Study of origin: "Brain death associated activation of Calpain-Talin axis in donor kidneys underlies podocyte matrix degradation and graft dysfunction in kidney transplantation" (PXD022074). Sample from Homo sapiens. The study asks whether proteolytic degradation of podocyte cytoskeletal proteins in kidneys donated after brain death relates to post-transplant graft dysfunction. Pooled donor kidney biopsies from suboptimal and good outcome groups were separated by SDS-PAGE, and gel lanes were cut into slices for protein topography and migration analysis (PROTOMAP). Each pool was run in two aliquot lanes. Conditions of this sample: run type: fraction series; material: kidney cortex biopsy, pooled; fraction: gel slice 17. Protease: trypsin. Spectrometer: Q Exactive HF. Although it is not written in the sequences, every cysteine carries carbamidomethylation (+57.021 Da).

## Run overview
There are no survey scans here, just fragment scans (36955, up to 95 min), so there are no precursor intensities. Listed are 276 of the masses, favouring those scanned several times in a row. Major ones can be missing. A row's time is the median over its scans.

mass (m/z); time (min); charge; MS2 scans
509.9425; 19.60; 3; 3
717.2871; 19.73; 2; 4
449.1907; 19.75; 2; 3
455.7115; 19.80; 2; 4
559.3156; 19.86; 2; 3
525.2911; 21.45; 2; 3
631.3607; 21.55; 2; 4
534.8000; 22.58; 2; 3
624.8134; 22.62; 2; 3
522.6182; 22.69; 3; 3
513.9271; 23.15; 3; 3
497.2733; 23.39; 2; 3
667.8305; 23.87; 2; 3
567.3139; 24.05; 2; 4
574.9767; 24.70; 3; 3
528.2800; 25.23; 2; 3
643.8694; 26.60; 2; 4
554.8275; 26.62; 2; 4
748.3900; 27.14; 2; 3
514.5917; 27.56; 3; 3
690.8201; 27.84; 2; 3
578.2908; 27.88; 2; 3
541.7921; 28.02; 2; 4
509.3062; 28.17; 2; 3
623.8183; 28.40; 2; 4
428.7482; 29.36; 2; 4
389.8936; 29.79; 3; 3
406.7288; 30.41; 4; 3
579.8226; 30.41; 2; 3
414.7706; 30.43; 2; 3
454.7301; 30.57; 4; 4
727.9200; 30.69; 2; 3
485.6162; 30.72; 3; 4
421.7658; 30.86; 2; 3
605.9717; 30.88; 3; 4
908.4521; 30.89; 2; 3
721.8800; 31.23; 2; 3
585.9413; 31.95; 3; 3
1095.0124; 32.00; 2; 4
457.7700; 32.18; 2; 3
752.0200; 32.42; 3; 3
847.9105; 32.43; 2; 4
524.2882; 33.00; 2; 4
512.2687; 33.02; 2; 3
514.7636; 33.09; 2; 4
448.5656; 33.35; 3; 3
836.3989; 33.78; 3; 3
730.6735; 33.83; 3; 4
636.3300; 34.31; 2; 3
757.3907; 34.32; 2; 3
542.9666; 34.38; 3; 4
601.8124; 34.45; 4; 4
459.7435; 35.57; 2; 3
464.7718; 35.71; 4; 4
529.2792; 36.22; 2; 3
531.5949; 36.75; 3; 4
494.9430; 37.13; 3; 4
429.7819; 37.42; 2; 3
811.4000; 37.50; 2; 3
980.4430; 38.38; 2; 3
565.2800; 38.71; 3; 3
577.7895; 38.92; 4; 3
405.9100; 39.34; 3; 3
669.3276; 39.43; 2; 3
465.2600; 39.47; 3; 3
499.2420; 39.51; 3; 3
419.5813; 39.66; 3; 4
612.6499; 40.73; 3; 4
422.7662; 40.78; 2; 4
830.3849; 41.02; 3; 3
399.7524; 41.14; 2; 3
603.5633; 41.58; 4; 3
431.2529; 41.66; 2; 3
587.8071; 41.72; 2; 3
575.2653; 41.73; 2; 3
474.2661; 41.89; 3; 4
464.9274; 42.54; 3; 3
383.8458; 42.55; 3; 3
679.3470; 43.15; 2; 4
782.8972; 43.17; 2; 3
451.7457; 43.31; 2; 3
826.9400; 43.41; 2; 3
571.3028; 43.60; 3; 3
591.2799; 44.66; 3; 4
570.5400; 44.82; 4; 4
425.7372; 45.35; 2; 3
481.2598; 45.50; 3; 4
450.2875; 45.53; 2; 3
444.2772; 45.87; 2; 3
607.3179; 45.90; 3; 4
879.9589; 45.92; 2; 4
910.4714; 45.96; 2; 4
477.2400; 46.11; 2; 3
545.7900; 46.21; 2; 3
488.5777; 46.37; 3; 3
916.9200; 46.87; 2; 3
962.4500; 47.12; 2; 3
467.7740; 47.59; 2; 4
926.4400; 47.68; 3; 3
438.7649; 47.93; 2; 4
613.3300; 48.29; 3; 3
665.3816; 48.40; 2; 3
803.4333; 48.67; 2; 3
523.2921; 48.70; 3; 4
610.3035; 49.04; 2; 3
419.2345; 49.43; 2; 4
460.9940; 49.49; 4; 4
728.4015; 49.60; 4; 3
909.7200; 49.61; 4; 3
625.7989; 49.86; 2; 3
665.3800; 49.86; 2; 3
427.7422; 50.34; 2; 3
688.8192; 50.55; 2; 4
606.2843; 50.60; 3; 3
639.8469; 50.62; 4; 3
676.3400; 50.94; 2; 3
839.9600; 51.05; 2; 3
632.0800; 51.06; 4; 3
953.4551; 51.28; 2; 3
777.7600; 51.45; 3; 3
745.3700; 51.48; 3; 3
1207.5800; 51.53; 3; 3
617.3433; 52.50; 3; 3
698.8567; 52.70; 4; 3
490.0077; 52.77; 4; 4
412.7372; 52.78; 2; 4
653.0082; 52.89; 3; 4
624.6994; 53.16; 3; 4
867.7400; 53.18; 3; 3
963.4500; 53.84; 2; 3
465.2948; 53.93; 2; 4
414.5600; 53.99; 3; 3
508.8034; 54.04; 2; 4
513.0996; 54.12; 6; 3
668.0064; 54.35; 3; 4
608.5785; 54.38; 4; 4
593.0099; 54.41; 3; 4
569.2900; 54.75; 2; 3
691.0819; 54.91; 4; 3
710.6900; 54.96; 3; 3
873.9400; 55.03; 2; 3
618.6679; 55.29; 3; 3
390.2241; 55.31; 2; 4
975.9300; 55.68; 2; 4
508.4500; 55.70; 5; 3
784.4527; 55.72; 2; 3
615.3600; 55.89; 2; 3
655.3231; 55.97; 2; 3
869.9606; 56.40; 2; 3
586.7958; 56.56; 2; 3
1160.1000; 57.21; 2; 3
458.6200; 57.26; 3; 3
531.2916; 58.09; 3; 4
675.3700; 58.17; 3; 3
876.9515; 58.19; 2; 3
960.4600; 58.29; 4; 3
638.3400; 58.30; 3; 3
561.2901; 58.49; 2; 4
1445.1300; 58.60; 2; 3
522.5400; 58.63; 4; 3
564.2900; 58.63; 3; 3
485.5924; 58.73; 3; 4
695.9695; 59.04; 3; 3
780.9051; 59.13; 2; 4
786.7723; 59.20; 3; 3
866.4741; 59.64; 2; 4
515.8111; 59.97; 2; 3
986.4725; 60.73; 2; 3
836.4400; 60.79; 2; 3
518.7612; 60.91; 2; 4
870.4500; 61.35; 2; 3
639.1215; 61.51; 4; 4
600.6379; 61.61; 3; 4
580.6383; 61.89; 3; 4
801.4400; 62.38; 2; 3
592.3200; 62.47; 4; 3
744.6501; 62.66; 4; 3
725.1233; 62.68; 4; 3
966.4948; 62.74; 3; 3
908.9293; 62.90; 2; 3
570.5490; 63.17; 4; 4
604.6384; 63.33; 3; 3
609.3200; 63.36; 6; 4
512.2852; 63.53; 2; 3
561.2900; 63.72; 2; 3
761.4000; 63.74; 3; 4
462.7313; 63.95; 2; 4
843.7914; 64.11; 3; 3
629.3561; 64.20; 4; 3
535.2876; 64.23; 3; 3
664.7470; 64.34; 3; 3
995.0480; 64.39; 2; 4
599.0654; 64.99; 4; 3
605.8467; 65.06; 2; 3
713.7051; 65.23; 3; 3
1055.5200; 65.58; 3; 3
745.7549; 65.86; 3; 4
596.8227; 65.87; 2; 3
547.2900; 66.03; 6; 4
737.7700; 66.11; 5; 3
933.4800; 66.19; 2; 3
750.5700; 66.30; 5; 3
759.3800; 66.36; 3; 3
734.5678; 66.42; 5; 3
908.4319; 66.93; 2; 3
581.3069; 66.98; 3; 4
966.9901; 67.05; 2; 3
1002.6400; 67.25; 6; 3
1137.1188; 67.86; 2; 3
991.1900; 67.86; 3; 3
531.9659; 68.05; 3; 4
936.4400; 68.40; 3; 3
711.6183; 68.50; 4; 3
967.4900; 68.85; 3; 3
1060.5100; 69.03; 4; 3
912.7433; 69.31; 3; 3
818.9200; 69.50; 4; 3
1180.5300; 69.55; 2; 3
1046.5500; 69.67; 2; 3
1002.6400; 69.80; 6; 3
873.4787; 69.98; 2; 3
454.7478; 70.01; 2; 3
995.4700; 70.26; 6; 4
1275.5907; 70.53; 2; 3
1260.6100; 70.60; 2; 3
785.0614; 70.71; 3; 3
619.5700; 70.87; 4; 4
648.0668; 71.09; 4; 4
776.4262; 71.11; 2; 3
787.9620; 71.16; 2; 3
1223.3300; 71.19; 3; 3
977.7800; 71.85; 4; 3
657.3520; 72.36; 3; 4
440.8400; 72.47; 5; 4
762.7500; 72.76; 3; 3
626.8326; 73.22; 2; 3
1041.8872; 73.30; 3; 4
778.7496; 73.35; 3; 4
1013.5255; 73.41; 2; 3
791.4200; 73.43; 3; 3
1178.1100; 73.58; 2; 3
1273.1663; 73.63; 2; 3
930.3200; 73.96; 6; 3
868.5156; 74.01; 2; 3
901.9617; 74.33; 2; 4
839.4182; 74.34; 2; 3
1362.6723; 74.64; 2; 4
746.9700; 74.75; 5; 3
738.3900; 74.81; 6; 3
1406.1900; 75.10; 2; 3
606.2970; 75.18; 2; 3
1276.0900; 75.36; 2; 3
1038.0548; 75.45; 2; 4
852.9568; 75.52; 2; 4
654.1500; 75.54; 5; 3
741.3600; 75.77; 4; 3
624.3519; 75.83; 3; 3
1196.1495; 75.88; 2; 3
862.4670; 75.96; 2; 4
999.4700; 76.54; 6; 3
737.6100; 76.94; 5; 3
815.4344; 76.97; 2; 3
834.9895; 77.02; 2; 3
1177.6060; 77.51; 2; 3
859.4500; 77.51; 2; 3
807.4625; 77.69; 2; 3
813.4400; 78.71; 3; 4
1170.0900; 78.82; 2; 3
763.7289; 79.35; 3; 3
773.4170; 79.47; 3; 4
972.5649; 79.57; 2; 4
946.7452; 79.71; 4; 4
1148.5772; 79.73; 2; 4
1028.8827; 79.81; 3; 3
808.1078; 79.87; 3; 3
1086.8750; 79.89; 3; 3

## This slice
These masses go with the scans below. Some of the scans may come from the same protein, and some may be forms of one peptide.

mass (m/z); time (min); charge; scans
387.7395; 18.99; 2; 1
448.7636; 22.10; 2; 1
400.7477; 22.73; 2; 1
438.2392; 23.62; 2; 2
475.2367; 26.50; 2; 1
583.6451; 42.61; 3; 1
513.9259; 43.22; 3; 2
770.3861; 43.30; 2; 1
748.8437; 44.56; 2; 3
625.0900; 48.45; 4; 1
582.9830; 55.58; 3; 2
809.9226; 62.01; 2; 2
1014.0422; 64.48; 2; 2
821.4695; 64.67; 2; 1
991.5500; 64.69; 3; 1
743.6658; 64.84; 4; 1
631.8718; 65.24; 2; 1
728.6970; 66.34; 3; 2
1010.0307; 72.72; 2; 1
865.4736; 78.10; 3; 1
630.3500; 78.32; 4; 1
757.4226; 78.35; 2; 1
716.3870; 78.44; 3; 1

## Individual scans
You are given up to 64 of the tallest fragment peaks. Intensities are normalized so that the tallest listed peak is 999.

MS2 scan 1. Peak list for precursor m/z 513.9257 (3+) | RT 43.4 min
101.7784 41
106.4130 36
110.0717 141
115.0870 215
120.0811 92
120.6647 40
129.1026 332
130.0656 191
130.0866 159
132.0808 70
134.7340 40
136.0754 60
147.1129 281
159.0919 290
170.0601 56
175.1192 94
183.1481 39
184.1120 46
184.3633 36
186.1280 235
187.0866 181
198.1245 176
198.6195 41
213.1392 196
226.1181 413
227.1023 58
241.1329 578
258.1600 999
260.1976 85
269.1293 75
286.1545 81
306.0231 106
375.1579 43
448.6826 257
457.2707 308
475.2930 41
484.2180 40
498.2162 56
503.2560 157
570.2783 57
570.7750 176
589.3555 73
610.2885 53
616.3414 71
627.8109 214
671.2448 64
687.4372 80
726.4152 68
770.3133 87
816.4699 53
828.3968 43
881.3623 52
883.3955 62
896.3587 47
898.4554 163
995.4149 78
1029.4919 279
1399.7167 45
What each peak is: immonium H = 110.0717; y1-H2O = 129.1026; y1-NH3 = 130.0866; y1 = 147.1129; immonium W = 159.0919; a2 = 258.1600; y2 = 260.1976; b2 = 286.1545; y10-H2O^2+ = 570.2783; y10-NH3^2+ = 570.7750; y5 = 589.3555; y11^2+ = 627.8109; y6 = 726.4152; y8 = 898.4554
Hits:
1. WVPQMGDHTEVLK (0.99)
From: Hydroxymethylglutaryl-CoA lyase, mitochondrial (HMGCL, P35914)

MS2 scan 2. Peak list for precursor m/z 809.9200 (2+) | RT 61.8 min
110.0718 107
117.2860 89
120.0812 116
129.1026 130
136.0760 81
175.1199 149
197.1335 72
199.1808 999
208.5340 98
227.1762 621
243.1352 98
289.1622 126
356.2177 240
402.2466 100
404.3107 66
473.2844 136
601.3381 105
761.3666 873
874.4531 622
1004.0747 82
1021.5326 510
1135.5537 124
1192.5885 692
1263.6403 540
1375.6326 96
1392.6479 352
What each peak is: immonium F = 120.0812; y1 = 175.1199; a2 = 199.1808; b2 = 227.1762; int. LE = 243.1352; y2 = 289.1622; b3 = 356.2177; y3 = 402.2466; y4 = 473.2844; y5 = 601.3381; y6 = 761.3666; y7 = 874.4531; y8 = 1021.5326; y9 = 1135.5537; y10 = 1192.5885; y11 = 1263.6403; y12-NH3 = 1375.6326; y12 = 1392.6479
Hits:
1. LLEAGNFICQALNR (0.99)
From: Hydroxymethylglutaryl-CoA lyase, mitochondrial (HMGCL, P35914)

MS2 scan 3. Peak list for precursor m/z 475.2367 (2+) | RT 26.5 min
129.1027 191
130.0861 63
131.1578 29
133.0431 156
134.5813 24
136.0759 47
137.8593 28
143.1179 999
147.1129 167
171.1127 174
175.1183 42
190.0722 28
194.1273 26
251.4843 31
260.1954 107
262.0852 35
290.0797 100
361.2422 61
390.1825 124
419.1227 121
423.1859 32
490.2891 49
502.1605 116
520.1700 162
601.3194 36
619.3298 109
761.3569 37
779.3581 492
What each peak is: y1-H2O = 129.1027; y1-NH3 = 130.0861; immonium C(cam) = 133.0431; a2 = 143.1179; y1 = 147.1129; b2 = 171.1127; y2 = 260.1954; int. CE-CO = 262.0852; int. CE = 290.0797; y3 = 361.2422; y6^2+ = 390.1825; int. CEE = 419.1227; y4 = 490.2891; int. CEET = 520.1700; y5-H2O = 601.3194; y5 = 619.3298; y6-H2O = 761.3569; y6 = 779.3581
Hits:
1. AVCEETLK (0.99)
From: Citramalyl-CoA lyase, mitochondrial (CLYBL, Q8N0X4)

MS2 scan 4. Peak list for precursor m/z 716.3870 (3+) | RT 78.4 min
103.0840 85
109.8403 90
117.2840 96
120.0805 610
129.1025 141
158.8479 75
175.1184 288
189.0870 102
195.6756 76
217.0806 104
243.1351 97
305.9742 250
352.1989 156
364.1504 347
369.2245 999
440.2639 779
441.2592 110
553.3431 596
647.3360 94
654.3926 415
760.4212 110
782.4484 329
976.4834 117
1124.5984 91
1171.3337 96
What each peak is: immonium F = 120.0805; y1 = 175.1184; a2 = 189.0870; b2 = 217.0806; int. IE = 243.1351; y3-NH3 = 352.1989; b3 = 364.1504; y3 = 369.2245; y4 = 440.2639; y5 = 553.3431; y6 = 654.3926; y7 = 782.4484; b8 = 976.4834
Hits:
1. TDFIKIEEFLEQTLAPPR (0.99)
From: Chloride intracellular channel protein 2 (CLIC2, O15247)

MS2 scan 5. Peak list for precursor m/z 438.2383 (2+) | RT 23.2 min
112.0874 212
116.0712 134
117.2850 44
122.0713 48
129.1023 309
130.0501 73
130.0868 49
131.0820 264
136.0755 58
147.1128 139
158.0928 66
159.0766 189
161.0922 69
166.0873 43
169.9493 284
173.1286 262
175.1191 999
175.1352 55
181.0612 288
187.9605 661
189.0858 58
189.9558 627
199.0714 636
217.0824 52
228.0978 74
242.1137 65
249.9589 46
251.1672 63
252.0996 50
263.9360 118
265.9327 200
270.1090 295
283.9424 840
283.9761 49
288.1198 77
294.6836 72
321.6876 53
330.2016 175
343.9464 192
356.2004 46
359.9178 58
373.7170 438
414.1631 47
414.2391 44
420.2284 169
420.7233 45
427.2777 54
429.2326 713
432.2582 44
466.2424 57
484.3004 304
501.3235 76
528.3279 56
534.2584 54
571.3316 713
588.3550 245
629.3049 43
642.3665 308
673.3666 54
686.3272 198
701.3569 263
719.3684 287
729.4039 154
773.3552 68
What each peak is: immonium R-NH3 = 112.0874; b1 = 130.0501; int. SA-CO = 131.0820; y1-NH3 = 158.0928; int. SA = 159.0766; y1 = 175.1191; a2 = 189.0858; b2-H2O = 199.0714; b2 = 217.0824; y4^2+ = 251.1672; b3-H2O = 270.1090; b3 = 288.1198; y5^2+ = 294.6836; y6-NH3^2+ = 321.6876; y6^2+ = 330.2016; y7^2+ = 373.7170; b5-H2O = 414.1631; y3-NH3 = 427.2777; precursor-H2O^2+ = 429.2326; y4-NH3 = 484.3004; y4 = 501.3235; y5-NH3 = 571.3316; y5 = 588.3550; y6-NH3 = 642.3665; a7 = 673.3666; b7 = 701.3569; y7-NH3 = 729.4039
Hits:
1. [+42.0106]-SSASGLRR (0.99)
From: Caspase-6 (CASP6, P55212)

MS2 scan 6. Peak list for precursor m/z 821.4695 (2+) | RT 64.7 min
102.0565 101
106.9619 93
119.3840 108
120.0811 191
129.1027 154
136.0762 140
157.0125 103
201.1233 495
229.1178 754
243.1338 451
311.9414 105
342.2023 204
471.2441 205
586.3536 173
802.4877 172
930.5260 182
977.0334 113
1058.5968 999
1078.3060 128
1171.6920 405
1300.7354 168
What each peak is: y1-H2O = 129.1027; a2 = 201.1233; b2 = 229.1178; int. LE = 243.1338; b3 = 342.2023; b4 = 471.2441; y10^2+ = 586.3536; y6 = 802.4877; y10 = 1171.6920; y11 = 1300.7354
Hits:
1. DILEIGAQWSILRK (0.90)
From: 26S proteasome non-ATPase regulatory subunit 8 (PSMD8, P48556)

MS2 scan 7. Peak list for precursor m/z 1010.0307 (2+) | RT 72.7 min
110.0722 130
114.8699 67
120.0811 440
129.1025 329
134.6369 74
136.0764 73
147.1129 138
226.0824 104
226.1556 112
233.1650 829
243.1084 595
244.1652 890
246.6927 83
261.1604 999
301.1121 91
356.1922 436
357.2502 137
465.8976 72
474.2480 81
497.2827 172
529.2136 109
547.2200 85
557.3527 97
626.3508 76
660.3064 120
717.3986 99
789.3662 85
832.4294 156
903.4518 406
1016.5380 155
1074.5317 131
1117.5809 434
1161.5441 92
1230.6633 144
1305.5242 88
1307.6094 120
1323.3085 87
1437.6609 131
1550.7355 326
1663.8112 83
What each peak is: immonium F = 120.0811; y1-H2O = 129.1025; y1 = 147.1129; y2-H2O = 226.1556; a2 = 233.1650; y2 = 244.1652; b2 = 261.1604; int. GDQ = 301.1121; y3 = 357.2502; y6 = 717.3986; b7 = 789.3662; y7 = 832.4294; y8 = 903.4518; y9 = 1016.5380; y10 = 1117.5809; y11 = 1230.6633
Hits:
1. LFLDGDQLTLADCSLLPK (0.99)
From: Chloride intracellular channel protein 2 (CLIC2, O15247)

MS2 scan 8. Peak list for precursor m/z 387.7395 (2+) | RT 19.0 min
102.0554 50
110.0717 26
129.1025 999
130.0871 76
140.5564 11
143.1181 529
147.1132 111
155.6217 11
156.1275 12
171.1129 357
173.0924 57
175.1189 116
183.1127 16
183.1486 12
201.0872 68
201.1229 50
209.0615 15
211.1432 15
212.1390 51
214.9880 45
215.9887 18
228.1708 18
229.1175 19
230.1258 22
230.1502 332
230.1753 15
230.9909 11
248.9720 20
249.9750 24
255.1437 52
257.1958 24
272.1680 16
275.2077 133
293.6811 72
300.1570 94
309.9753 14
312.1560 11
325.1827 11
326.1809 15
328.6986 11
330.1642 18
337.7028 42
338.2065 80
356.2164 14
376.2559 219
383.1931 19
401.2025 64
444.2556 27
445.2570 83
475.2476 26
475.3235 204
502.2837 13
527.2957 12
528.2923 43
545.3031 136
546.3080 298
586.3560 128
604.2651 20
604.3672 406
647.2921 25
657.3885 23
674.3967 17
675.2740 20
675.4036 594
What each peak is: immonium E = 102.0554; y1-H2O = 129.1025; y1-NH3 = 130.0871; a2 = 143.1181; y1 = 147.1132; b2 = 171.1129; int. AE-CO = 173.0924; int. VT-H2O = 183.1127; int. AE = 201.0872; int. VT = 201.1229; int. TK-H2O = 212.1390; int. EV = 229.1175; int. TK = 230.1502; y2-H2O = 257.1958; y2 = 275.2077; y5-H2O^2+ = 293.6811; b3 = 300.1570; int. EVT-H2O = 312.1560; int. EVT = 330.1642; y6^2+ = 338.2065; y3 = 376.2559; int. AEVT = 401.2025; y4 = 475.3235; y5-H2O = 586.3560; y5 = 604.3672; y6-H2O = 657.3885; y6 = 675.4036
Hits:
1. VAEVTKK (0.99)
From: Hydroxymethylglutaryl-CoA lyase, mitochondrial (HMGCL, P35914)

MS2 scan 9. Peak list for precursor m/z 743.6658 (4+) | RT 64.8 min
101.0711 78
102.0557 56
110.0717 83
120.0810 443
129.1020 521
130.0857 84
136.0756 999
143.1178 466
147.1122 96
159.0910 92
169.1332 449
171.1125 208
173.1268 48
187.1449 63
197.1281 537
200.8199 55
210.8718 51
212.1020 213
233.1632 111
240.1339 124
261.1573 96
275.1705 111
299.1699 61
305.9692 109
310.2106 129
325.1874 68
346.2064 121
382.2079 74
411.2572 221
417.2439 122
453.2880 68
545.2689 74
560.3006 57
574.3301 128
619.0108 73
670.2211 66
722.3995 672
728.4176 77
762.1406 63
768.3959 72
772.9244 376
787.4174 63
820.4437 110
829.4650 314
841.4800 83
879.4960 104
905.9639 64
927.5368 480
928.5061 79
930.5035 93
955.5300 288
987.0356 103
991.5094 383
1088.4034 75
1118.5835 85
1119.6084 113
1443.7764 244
What each peak is: immonium Q = 101.0711; immonium E = 102.0557; immonium F = 120.0810; y1-H2O = 129.1020; y1-NH3 = 130.0857; immonium Y = 136.0756; a2 = 143.1178; y1 = 147.1122; int. PV-CO = 169.1332; b2 = 171.1125; int. PV = 197.1281; int. PN = 212.1020; y3 = 275.1705; b3 = 299.1699; int. PVL = 310.2106; int. PNL = 325.1874; y4 = 346.2064; int. PGIN = 382.2079; int. PVLT = 411.2572; y5 = 417.2439; int. PGINY = 545.2689; y12^2+ = 560.3006; b5 = 574.3301; y15^2+ = 722.3995; b7 = 728.4176; y16^2+ = 772.9244; y9 = 787.4174; y17-H2O^2+ = 820.4437; y17^2+ = 829.4650; b8 = 841.4800; y19^2+ = 927.5368; b9 = 955.5300; y11 = 991.5094; b10 = 1118.5835; y12 = 1119.6084; y15 = 1443.7764
Hits:
1. GIQKFPGINYPVLTPNLKGFEAAVAAGAK (0.99)
From: Hydroxymethylglutaryl-CoA lyase, mitochondrial (HMGCL, P35914)

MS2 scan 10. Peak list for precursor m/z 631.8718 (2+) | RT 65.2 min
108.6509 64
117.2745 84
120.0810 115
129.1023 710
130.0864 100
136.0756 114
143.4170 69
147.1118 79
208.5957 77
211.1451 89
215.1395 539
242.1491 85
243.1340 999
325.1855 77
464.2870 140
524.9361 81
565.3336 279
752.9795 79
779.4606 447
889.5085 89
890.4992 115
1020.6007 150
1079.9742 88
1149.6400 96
What each peak is: immonium F = 120.0810; y1-H2O = 129.1023; y1-NH3 = 130.0864; y1 = 147.1118; a2 = 215.1395; int. IQ = 242.1491; b2 = 243.1340; y4 = 464.2870; y5 = 565.3336; y7 = 779.4606; y8-H2O = 889.5085; y8-NH3 = 890.4992; y9 = 1020.6007; y10 = 1149.6400
Hits:
1. IEIQTLTGLFK (0.99)
From: Caspase-6 (CASP6, P55212)

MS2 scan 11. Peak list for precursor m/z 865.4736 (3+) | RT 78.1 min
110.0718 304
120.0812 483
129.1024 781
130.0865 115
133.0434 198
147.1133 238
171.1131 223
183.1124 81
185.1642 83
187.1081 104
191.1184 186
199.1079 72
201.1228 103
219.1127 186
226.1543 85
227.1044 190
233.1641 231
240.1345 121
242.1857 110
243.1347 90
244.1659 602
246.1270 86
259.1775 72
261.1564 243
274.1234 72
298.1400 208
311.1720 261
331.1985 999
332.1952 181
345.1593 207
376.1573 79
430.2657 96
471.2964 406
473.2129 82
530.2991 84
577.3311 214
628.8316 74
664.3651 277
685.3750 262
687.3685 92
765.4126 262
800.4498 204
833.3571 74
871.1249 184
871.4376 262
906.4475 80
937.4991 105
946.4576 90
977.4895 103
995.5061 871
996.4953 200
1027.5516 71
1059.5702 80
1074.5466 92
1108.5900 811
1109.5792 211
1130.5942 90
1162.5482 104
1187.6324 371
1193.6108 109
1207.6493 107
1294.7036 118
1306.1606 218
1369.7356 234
What each peak is: immonium F = 120.0812; y1-H2O = 129.1024; y1-NH3 = 130.0865; y1 = 147.1133; int. GL = 171.1131; int. LS-H2O = 183.1124; int. SV = 187.1081; int. LS = 201.1228; y2-H2O = 226.1543; b2 = 242.1857; int. IE = 243.1347; y2 = 244.1659; y3 = 331.1985; y4 = 430.2657; b9^2+ = 530.2991; y5 = 577.3311; y6 = 664.3651; b13-H2O^2+ = 685.3750; y7 = 765.4126; b15^2+ = 800.4498; y9-H2O = 977.4895; y9 = 995.5061; b9 = 1059.5702; b20-NH3^2+ = 1074.5466; y10 = 1108.5900; b10 = 1130.5942; b11 = 1187.6324; y11 = 1207.6493; y12 = 1294.7036; b13-H2O = 1369.7356
Hits:
1. IKLIDM[+15.9949]LSEAGLSVIETTSFVSPK (0.99)
From: Hydroxymethylglutaryl-CoA lyase, mitochondrial (HMGCL, P35914)

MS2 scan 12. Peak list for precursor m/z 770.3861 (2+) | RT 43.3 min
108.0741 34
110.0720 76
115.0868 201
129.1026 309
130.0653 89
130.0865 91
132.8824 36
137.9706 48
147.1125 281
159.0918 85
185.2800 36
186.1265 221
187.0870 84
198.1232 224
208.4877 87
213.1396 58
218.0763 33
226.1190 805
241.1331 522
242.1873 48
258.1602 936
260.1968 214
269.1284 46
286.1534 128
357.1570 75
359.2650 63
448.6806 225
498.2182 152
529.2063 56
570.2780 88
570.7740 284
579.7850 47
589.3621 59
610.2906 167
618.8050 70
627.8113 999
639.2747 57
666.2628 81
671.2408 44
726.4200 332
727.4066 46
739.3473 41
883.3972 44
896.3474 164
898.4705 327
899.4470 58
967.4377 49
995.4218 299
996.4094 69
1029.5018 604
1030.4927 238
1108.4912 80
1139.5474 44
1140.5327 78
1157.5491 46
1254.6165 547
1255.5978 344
Same neutral mass as scan 1, at another charge and at about the same time. The peaks in common include that scan's b2, y1, y2, y5, y6, y8 and y11^2+.
What each peak is: immonium H = 110.0720; y1-H2O = 129.1026; y1-NH3 = 130.0865; y1 = 147.1125; immonium W = 159.0918; int. PQ-CO = 198.1232; int. PQ = 226.1190; y2-H2O = 242.1873; a2 = 258.1602; y2 = 260.1968; b2 = 286.1534; int. PQM = 357.1570; y3 = 359.2650; int. PQMGD = 529.2063; y10-H2O^2+ = 570.2780; y10-NH3^2+ = 570.7740; y5 = 589.3621; y11-H2O^2+ = 618.8050; y11^2+ = 627.8113; int. PQMGDH = 666.2628; y6 = 726.4200; y8 = 898.4705; y9 = 1029.5018; y10-H2O = 1139.5474; y10-NH3 = 1140.5327; y10 = 1157.5491; y11 = 1254.6165
Hits:
1. WVPQMGDHTEVLK (0.99)
From: Hydroxymethylglutaryl-CoA lyase, mitochondrial (HMGCL, P35914)

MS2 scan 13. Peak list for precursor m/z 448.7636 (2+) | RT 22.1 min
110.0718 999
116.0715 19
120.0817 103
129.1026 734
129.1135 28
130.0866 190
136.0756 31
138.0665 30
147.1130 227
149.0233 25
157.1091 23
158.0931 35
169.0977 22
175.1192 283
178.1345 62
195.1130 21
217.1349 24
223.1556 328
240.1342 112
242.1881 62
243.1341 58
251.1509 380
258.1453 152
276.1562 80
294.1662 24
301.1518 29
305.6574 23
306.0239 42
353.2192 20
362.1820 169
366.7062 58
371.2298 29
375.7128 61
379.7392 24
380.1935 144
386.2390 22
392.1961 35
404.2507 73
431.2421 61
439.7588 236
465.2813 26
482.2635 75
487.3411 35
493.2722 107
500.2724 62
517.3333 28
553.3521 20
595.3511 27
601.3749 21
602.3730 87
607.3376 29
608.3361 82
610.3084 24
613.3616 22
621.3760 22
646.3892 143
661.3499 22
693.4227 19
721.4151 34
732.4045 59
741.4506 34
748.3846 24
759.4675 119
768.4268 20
What each peak is: immonium H = 110.0718; y1-H2O = 129.1026; y1-NH3 = 130.0866; y1 = 147.1130; a2 = 223.1556; int. LK = 242.1881; int. LE = 243.1341; b2 = 251.1509; y2-H2O = 258.1453; y2 = 276.1562; b3-H2O = 362.1820; b6-H2O^2+ = 366.7062; y6-H2O^2+ = 371.2298; b6^2+ = 375.7128; b3 = 380.1935; y3-H2O = 386.2390; y3 = 404.2507; precursor-H2O^2+ = 439.7588; a4 = 465.2813; b4 = 493.2722; int. ELKE = 500.2724; y4 = 517.3333; b5 = 621.3760; y5 = 646.3892; b6-H2O = 732.4045; y6-H2O = 741.4506; y6 = 759.4675
Hits:
1. HLELKEK (0.99)
From: N-alpha-acetyltransferase 10 (NAA10, P41227)

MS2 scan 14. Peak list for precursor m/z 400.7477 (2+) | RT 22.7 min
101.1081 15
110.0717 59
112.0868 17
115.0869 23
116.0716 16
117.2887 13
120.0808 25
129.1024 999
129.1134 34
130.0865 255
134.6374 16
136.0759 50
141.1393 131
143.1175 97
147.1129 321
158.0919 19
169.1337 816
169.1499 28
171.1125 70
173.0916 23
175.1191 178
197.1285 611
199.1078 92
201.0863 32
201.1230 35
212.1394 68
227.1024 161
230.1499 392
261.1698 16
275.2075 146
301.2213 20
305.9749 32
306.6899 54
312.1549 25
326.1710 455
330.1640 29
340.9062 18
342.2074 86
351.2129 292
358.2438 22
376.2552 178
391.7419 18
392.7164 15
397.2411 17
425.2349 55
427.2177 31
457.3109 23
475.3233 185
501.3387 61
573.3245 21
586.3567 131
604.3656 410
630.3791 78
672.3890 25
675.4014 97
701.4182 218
Against scan 8, this peptide measures about 26.02 Da heavier. Shared peaks include scan 8's y1, y2, y3, y4, y5 and y6. Moved by the same mass: that scan's b2 to 197.1285, b3 to 326.1710.
What each peak is: immonium K = 101.1081; y1-H2O = 129.1024; y1-NH3 = 130.0865; y1 = 147.1129; a2 = 169.1337; int. AE-CO = 173.0916; b2 = 197.1285; int. AE = 201.0863; int. VT = 201.1230; int. TK-H2O = 212.1394; int. TK = 230.1499; y2 = 275.2075; int. EVT-H2O = 312.1549; b3 = 326.1710; int. EVT = 330.1640; y3-H2O = 358.2438; y3 = 376.2552; precursor-H2O^2+ = 391.7419; a4 = 397.2411; b4 = 425.2349; y4-H2O = 457.3109; y4 = 475.3233; y5-H2O = 586.3567; y5 = 604.3656; y6 = 675.4014
Hits:
1. [+26.0157]-VAEVTKK (0.75)
2. none of these (0.25)
From: Hydroxymethylglutaryl-CoA lyase, mitochondrial (HMGCL, P35914), if the peptide is right

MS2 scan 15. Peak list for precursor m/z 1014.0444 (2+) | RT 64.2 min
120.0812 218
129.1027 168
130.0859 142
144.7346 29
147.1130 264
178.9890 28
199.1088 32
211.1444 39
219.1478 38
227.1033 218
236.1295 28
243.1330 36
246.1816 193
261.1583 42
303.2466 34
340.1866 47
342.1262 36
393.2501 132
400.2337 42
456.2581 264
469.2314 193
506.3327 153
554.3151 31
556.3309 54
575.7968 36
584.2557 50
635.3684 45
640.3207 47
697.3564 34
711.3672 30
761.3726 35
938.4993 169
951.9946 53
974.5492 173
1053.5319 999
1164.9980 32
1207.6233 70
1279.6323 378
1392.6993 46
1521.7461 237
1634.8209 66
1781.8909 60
What each peak is: immonium F = 120.0812; y1-H2O = 129.1027; y1-NH3 = 130.0859; y1 = 147.1130; int. PE-CO = 199.1088; int. PE = 227.1033; int. EI = 243.1330; y2 = 246.1816; int. LF = 261.1583; int. PEI = 340.1866; int. DPE = 342.1262; y3 = 393.2501; b4 = 456.2581; y4 = 506.3327; b11^2+ = 575.7968; y5 = 635.3684; b12^2+ = 640.3207; b7 = 711.3672; b14^2+ = 761.3726; b9 = 938.4993; y8 = 974.5492; b10 = 1053.5319; b12 = 1279.6323; b13 = 1392.6993; b14 = 1521.7461; b15 = 1634.8209; b16 = 1781.8909
Hits:
1. [+42.0106]-SGLRPGTQVDPEIELFVK (0.99)
From: Chloride intracellular channel protein 2 (CLIC2, O15247)

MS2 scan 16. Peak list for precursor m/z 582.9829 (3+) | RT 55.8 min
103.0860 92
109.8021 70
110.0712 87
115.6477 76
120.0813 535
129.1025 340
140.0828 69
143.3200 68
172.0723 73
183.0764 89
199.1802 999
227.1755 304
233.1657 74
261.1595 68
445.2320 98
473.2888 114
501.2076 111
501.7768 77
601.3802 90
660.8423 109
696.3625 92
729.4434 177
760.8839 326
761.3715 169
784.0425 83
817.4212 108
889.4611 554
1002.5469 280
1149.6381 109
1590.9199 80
Relative to scan 2, this peptide measures about 128.10 Da heavier. The peaks in common include that scan's b2. Moved by the same mass: scan 2's y4 to 601.3802 (y5 here), y5 to 729.4434 (y6 here), y6 to 889.4611 (y7 here), y7 to 1002.5469 (y8 here), y8 to 1149.6381 (y9 here).
What each peak is: immonium F = 120.0813; y1-H2O = 129.1025; int. GN = 172.0723; a2 = 199.1802; b2 = 227.1755; int. FI-CO = 233.1657; int. FI = 261.1595; y7^2+ = 445.2320; y8^2+ = 501.7768; y5 = 601.3802; y11^2+ = 660.8423; y12^2+ = 696.3625; y6 = 729.4434; y13^2+ = 760.8839; y14^2+ = 817.4212; y7 = 889.4611; y8 = 1002.5469; y9 = 1149.6381
Hits:
1. LLEAGNFICQALNRK (0.99)
From: Hydroxymethylglutaryl-CoA lyase, mitochondrial (HMGCL, P35914)

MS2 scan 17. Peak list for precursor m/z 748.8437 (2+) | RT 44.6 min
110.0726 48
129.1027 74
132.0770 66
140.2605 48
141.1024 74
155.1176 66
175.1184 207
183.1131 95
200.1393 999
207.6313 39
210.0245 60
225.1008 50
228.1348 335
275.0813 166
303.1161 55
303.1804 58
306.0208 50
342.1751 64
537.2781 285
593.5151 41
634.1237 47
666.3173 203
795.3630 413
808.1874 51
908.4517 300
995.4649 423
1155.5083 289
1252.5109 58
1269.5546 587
What each peak is: y1 = 175.1184; a2 = 200.1393; b2 = 228.1348; int. NC = 275.0813; y2 = 303.1804; b3 = 342.1751; y4 = 537.2781; y5 = 666.3173; y6 = 795.3630; y7 = 908.4517; y8 = 995.4649; y9 = 1155.5083; y10-NH3 = 1252.5109; y10 = 1269.5546
Hits:
1. NINCSIEESFQR (0.99)
From: Hydroxymethylglutaryl-CoA lyase, mitochondrial (HMGCL, P35914)

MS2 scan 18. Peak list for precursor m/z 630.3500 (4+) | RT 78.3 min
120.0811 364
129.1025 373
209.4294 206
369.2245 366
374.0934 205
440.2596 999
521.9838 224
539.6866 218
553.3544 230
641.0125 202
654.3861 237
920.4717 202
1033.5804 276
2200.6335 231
What each peak is: immonium F = 120.0811; y3 = 369.2245; y4 = 440.2596; y5 = 553.3544; y6 = 654.3861
Hits:
1. ELKTDFIKIEEFLEQTLAPPR via the M+1 peak (0.60)
2. none of these (0.40)
From: Chloride intracellular channel protein 2 (CLIC2, O15247), if the peptide is right

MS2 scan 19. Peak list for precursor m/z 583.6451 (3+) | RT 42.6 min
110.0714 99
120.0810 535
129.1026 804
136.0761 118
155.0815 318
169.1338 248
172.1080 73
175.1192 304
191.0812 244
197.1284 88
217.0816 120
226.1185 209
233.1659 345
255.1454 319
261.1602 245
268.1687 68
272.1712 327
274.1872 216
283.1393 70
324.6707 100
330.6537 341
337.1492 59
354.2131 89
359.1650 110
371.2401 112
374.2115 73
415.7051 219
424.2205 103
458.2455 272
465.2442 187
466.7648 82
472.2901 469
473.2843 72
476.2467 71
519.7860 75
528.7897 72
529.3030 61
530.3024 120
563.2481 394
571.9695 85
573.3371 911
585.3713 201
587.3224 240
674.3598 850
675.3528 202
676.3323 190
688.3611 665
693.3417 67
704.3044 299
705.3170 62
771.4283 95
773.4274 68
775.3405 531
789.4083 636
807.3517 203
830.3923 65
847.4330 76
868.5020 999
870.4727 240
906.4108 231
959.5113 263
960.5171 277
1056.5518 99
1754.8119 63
What each peak is: int. PG = 155.0815; int. VP-CO = 169.1338; y1 = 175.1192; int. VP = 197.1284; int. TD = 217.0816; y2-NH3 = 255.1454; y2 = 272.1712; b3 = 337.1492; y3-NH3 = 354.2131; y3 = 371.2401; b8-NH3^2+ = 415.7051; b8^2+ = 424.2205; b4 = 465.2442; y4 = 472.2901; y10-H2O^2+ = 519.7860; y10^2+ = 528.7897; b5-NH3 = 563.2481; y5 = 573.3371; b6-H2O = 675.3528; b6-NH3 = 676.3323; y6 = 688.3611; b6 = 693.3417; y7 = 789.4083; b8-NH3 = 830.3923; b8 = 847.4330; y9 = 959.5113; b9 = 960.5171; y10 = 1056.5518
Hits:
1. KGEKDIPGLTDTTVPR + a sodium ion in place of a proton (+21.982 Da) (site open) (0.90)
From: Small ribosomal subunit protein eS6 (RPS6, P62753)

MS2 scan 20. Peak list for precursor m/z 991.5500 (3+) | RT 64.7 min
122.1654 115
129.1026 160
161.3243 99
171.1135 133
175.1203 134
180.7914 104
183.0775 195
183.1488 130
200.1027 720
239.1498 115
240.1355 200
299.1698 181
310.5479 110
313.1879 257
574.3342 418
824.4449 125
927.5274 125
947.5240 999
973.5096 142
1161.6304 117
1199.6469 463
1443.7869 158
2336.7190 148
What each peak is: y1-H2O = 129.1026; b2 = 171.1135; int. AAG = 200.1027; b3 = 299.1698; int. AAVA = 313.1879; b5 = 574.3342; y19^2+ = 927.5274; y11-H2O = 973.5096; y24^2+ = 1199.6469; y15 = 1443.7869
Hits:
1. GIQKFPGINYPVLTPNLKGFEAAVAAGAK via the M+1 peak (0.60)
2. none of these (0.40)
From: Hydroxymethylglutaryl-CoA lyase, mitochondrial (HMGCL, P35914), if the peptide is right

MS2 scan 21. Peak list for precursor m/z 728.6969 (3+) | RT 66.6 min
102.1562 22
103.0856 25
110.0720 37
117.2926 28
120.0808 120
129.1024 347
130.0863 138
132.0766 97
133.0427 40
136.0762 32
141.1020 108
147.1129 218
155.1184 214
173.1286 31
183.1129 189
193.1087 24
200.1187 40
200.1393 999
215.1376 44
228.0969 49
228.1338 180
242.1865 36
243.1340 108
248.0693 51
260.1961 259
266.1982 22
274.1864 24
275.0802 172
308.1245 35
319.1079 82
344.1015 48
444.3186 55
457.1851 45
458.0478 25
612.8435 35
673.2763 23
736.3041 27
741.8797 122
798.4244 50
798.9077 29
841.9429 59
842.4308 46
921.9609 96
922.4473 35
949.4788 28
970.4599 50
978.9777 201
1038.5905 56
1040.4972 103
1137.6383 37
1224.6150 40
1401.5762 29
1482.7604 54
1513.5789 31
What each peak is: immonium F = 120.0808; y1-H2O = 129.1024; y1-NH3 = 130.0863; immonium C(cam) = 133.0427; y1 = 147.1129; a2 = 200.1393; int. IE-CO = 215.1376; b2 = 228.1338; y2-H2O = 242.1865; int. IE = 243.1340; int. CS = 248.0693; y2 = 260.1961; int. NC = 275.0802; y4 = 444.3186; y10^2+ = 612.8435; y12^2+ = 741.8797; y13^2+ = 798.4244; y14^2+ = 841.9429; y15^2+ = 921.9609; y16-NH3^2+ = 970.4599; y16^2+ = 978.9777; y9 = 1137.6383; y12 = 1482.7604
Hits:
1. NINCSIEESFQRFDAILK (0.99)
From: Hydroxymethylglutaryl-CoA lyase, mitochondrial (HMGCL, P35914)

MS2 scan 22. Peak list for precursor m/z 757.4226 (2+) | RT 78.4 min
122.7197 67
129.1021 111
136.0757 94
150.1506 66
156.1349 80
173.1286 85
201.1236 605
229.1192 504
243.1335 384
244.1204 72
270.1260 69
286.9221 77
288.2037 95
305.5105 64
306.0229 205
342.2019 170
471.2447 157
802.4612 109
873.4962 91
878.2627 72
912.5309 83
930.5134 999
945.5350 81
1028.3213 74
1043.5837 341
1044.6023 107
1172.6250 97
Compared with scan 6, the neutral mass is about 128.09 Da lighter. The peaks in common include that scan's b2, b3 and b4. Shifted by that mass: scan 6's y10 to 1043.5837 (y9 here), y11 to 1172.6250 (y10 here).
What each peak is: a2 = 201.1236; b2 = 229.1192; int. LE = 243.1335; y2 = 288.2037; b3 = 342.2019; b4 = 471.2447; y6 = 802.4612; y7 = 873.4962; y8 = 930.5134; y9 = 1043.5837; y10 = 1172.6250
Hits:
1. DILEIGAQWSILR (0.99)
From: 26S proteasome non-ATPase regulatory subunit 8 (PSMD8, P48556)

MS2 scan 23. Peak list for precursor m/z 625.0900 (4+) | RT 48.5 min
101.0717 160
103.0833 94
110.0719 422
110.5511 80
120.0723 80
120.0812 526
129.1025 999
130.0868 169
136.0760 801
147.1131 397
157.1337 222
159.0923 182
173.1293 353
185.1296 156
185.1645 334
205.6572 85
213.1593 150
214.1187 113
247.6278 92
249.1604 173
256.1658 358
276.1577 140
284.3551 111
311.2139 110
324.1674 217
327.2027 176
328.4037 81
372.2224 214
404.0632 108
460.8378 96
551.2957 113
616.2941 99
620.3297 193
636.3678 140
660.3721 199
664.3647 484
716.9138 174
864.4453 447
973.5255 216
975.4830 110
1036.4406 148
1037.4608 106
What each peak is: immonium Q = 101.0717; immonium H = 110.0719; immonium F = 120.0812; y1-H2O = 129.1025; y1-NH3 = 130.0868; y1 = 147.1131; immonium W = 159.0923; y2 = 276.1577; b3 = 324.1674; b6 = 551.2957; y5 = 620.3297; y7 = 864.4453; y17^2+ = 973.5255; y8-NH3 = 975.4830
Hits:
1. SVHVAGLSWVKPGSVQPFSKEEK via the M+1 peak (0.90)
From: AKT-interacting protein (AKTIP, Q9H8T0)

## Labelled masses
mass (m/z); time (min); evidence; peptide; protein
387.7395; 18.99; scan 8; VAEVTKK; HMGCL
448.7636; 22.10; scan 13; HLELKEK; NAA10
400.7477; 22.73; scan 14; [+26.0157]-VAEVTKK (uncertain); HMGCL, if the peptide is right
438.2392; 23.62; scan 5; [+42.0106]-SSASGLRR; CASP6
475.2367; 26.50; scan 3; AVCEETLK; CLYBL
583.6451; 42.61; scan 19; KGEKDIPGLTDTTVPR plus a sodium ion in place of a proton (+21.982 Da), site not determined; RPS6
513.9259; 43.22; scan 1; WVPQMGDHTEVLK; HMGCL
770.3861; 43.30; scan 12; WVPQMGDHTEVLK; HMGCL
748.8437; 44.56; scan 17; NINCSIEESFQR; HMGCL
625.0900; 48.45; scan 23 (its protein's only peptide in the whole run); SVHVAGLSWVKPGSVQPFSKEEK via the M+1 peak; AKTIP (rests on one peptide)
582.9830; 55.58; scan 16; LLEAGNFICQALNRK; HMGCL
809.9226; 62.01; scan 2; LLEAGNFICQALNR; HMGCL
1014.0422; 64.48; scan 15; [+42.0106]-SGLRPGTQVDPEIELFVK; CLIC2
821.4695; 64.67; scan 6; DILEIGAQWSILRK; PSMD8
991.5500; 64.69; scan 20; GIQKFPGINYPVLTPNLKGFEAAVAAGAK via the M+1 peak (uncertain); HMGCL, if the peptide is right
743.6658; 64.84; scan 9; GIQKFPGINYPVLTPNLKGFEAAVAAGAK; HMGCL
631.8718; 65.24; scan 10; IEIQTLTGLFK; CASP6
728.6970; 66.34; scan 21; NINCSIEESFQRFDAILK; HMGCL
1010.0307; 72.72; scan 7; LFLDGDQLTLADCSLLPK; CLIC2
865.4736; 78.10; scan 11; IKLIDM[+15.9949]LSEAGLSVIETTSFVSPK; HMGCL
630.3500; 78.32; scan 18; ELKTDFIKIEEFLEQTLAPPR via the M+1 peak (uncertain); CLIC2, if the peptide is right
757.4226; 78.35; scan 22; DILEIGAQWSILR; PSMD8
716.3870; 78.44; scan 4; TDFIKIEEFLEQTLAPPR; CLIC2

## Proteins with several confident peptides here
- Scans 1, 2, 8, 9, 11, 12, 16, 17 and 21: 8 peptides of Hydroxymethylglutaryl-CoA lyase, mitochondrial (HMGCL, P35914). These scans cover residues 57-122, 138-155, 185-191 and 299-313 of its 325 residues. Scans 14 and 20 may belong here too.
- Scans 4, 7 and 15: 3 peptides of Chloride intracellular channel protein 2 (CLIC2, O15247). These scans cover residues 2-19, 81-98 and 172-189 of its 247 residues. Scan 18 may belong here too.
- Scans 5 and 10: 2 peptides of Caspase-6 (CASP6, P55212). These scans cover residues 2-9 and 134-144 of its 293 residues.
- Scans 6 and 22: 2 peptides of 26S proteasome non-ATPase regulatory subunit 8 (PSMD8, P48556). These scans cover residues 146-159 of its 350 residues.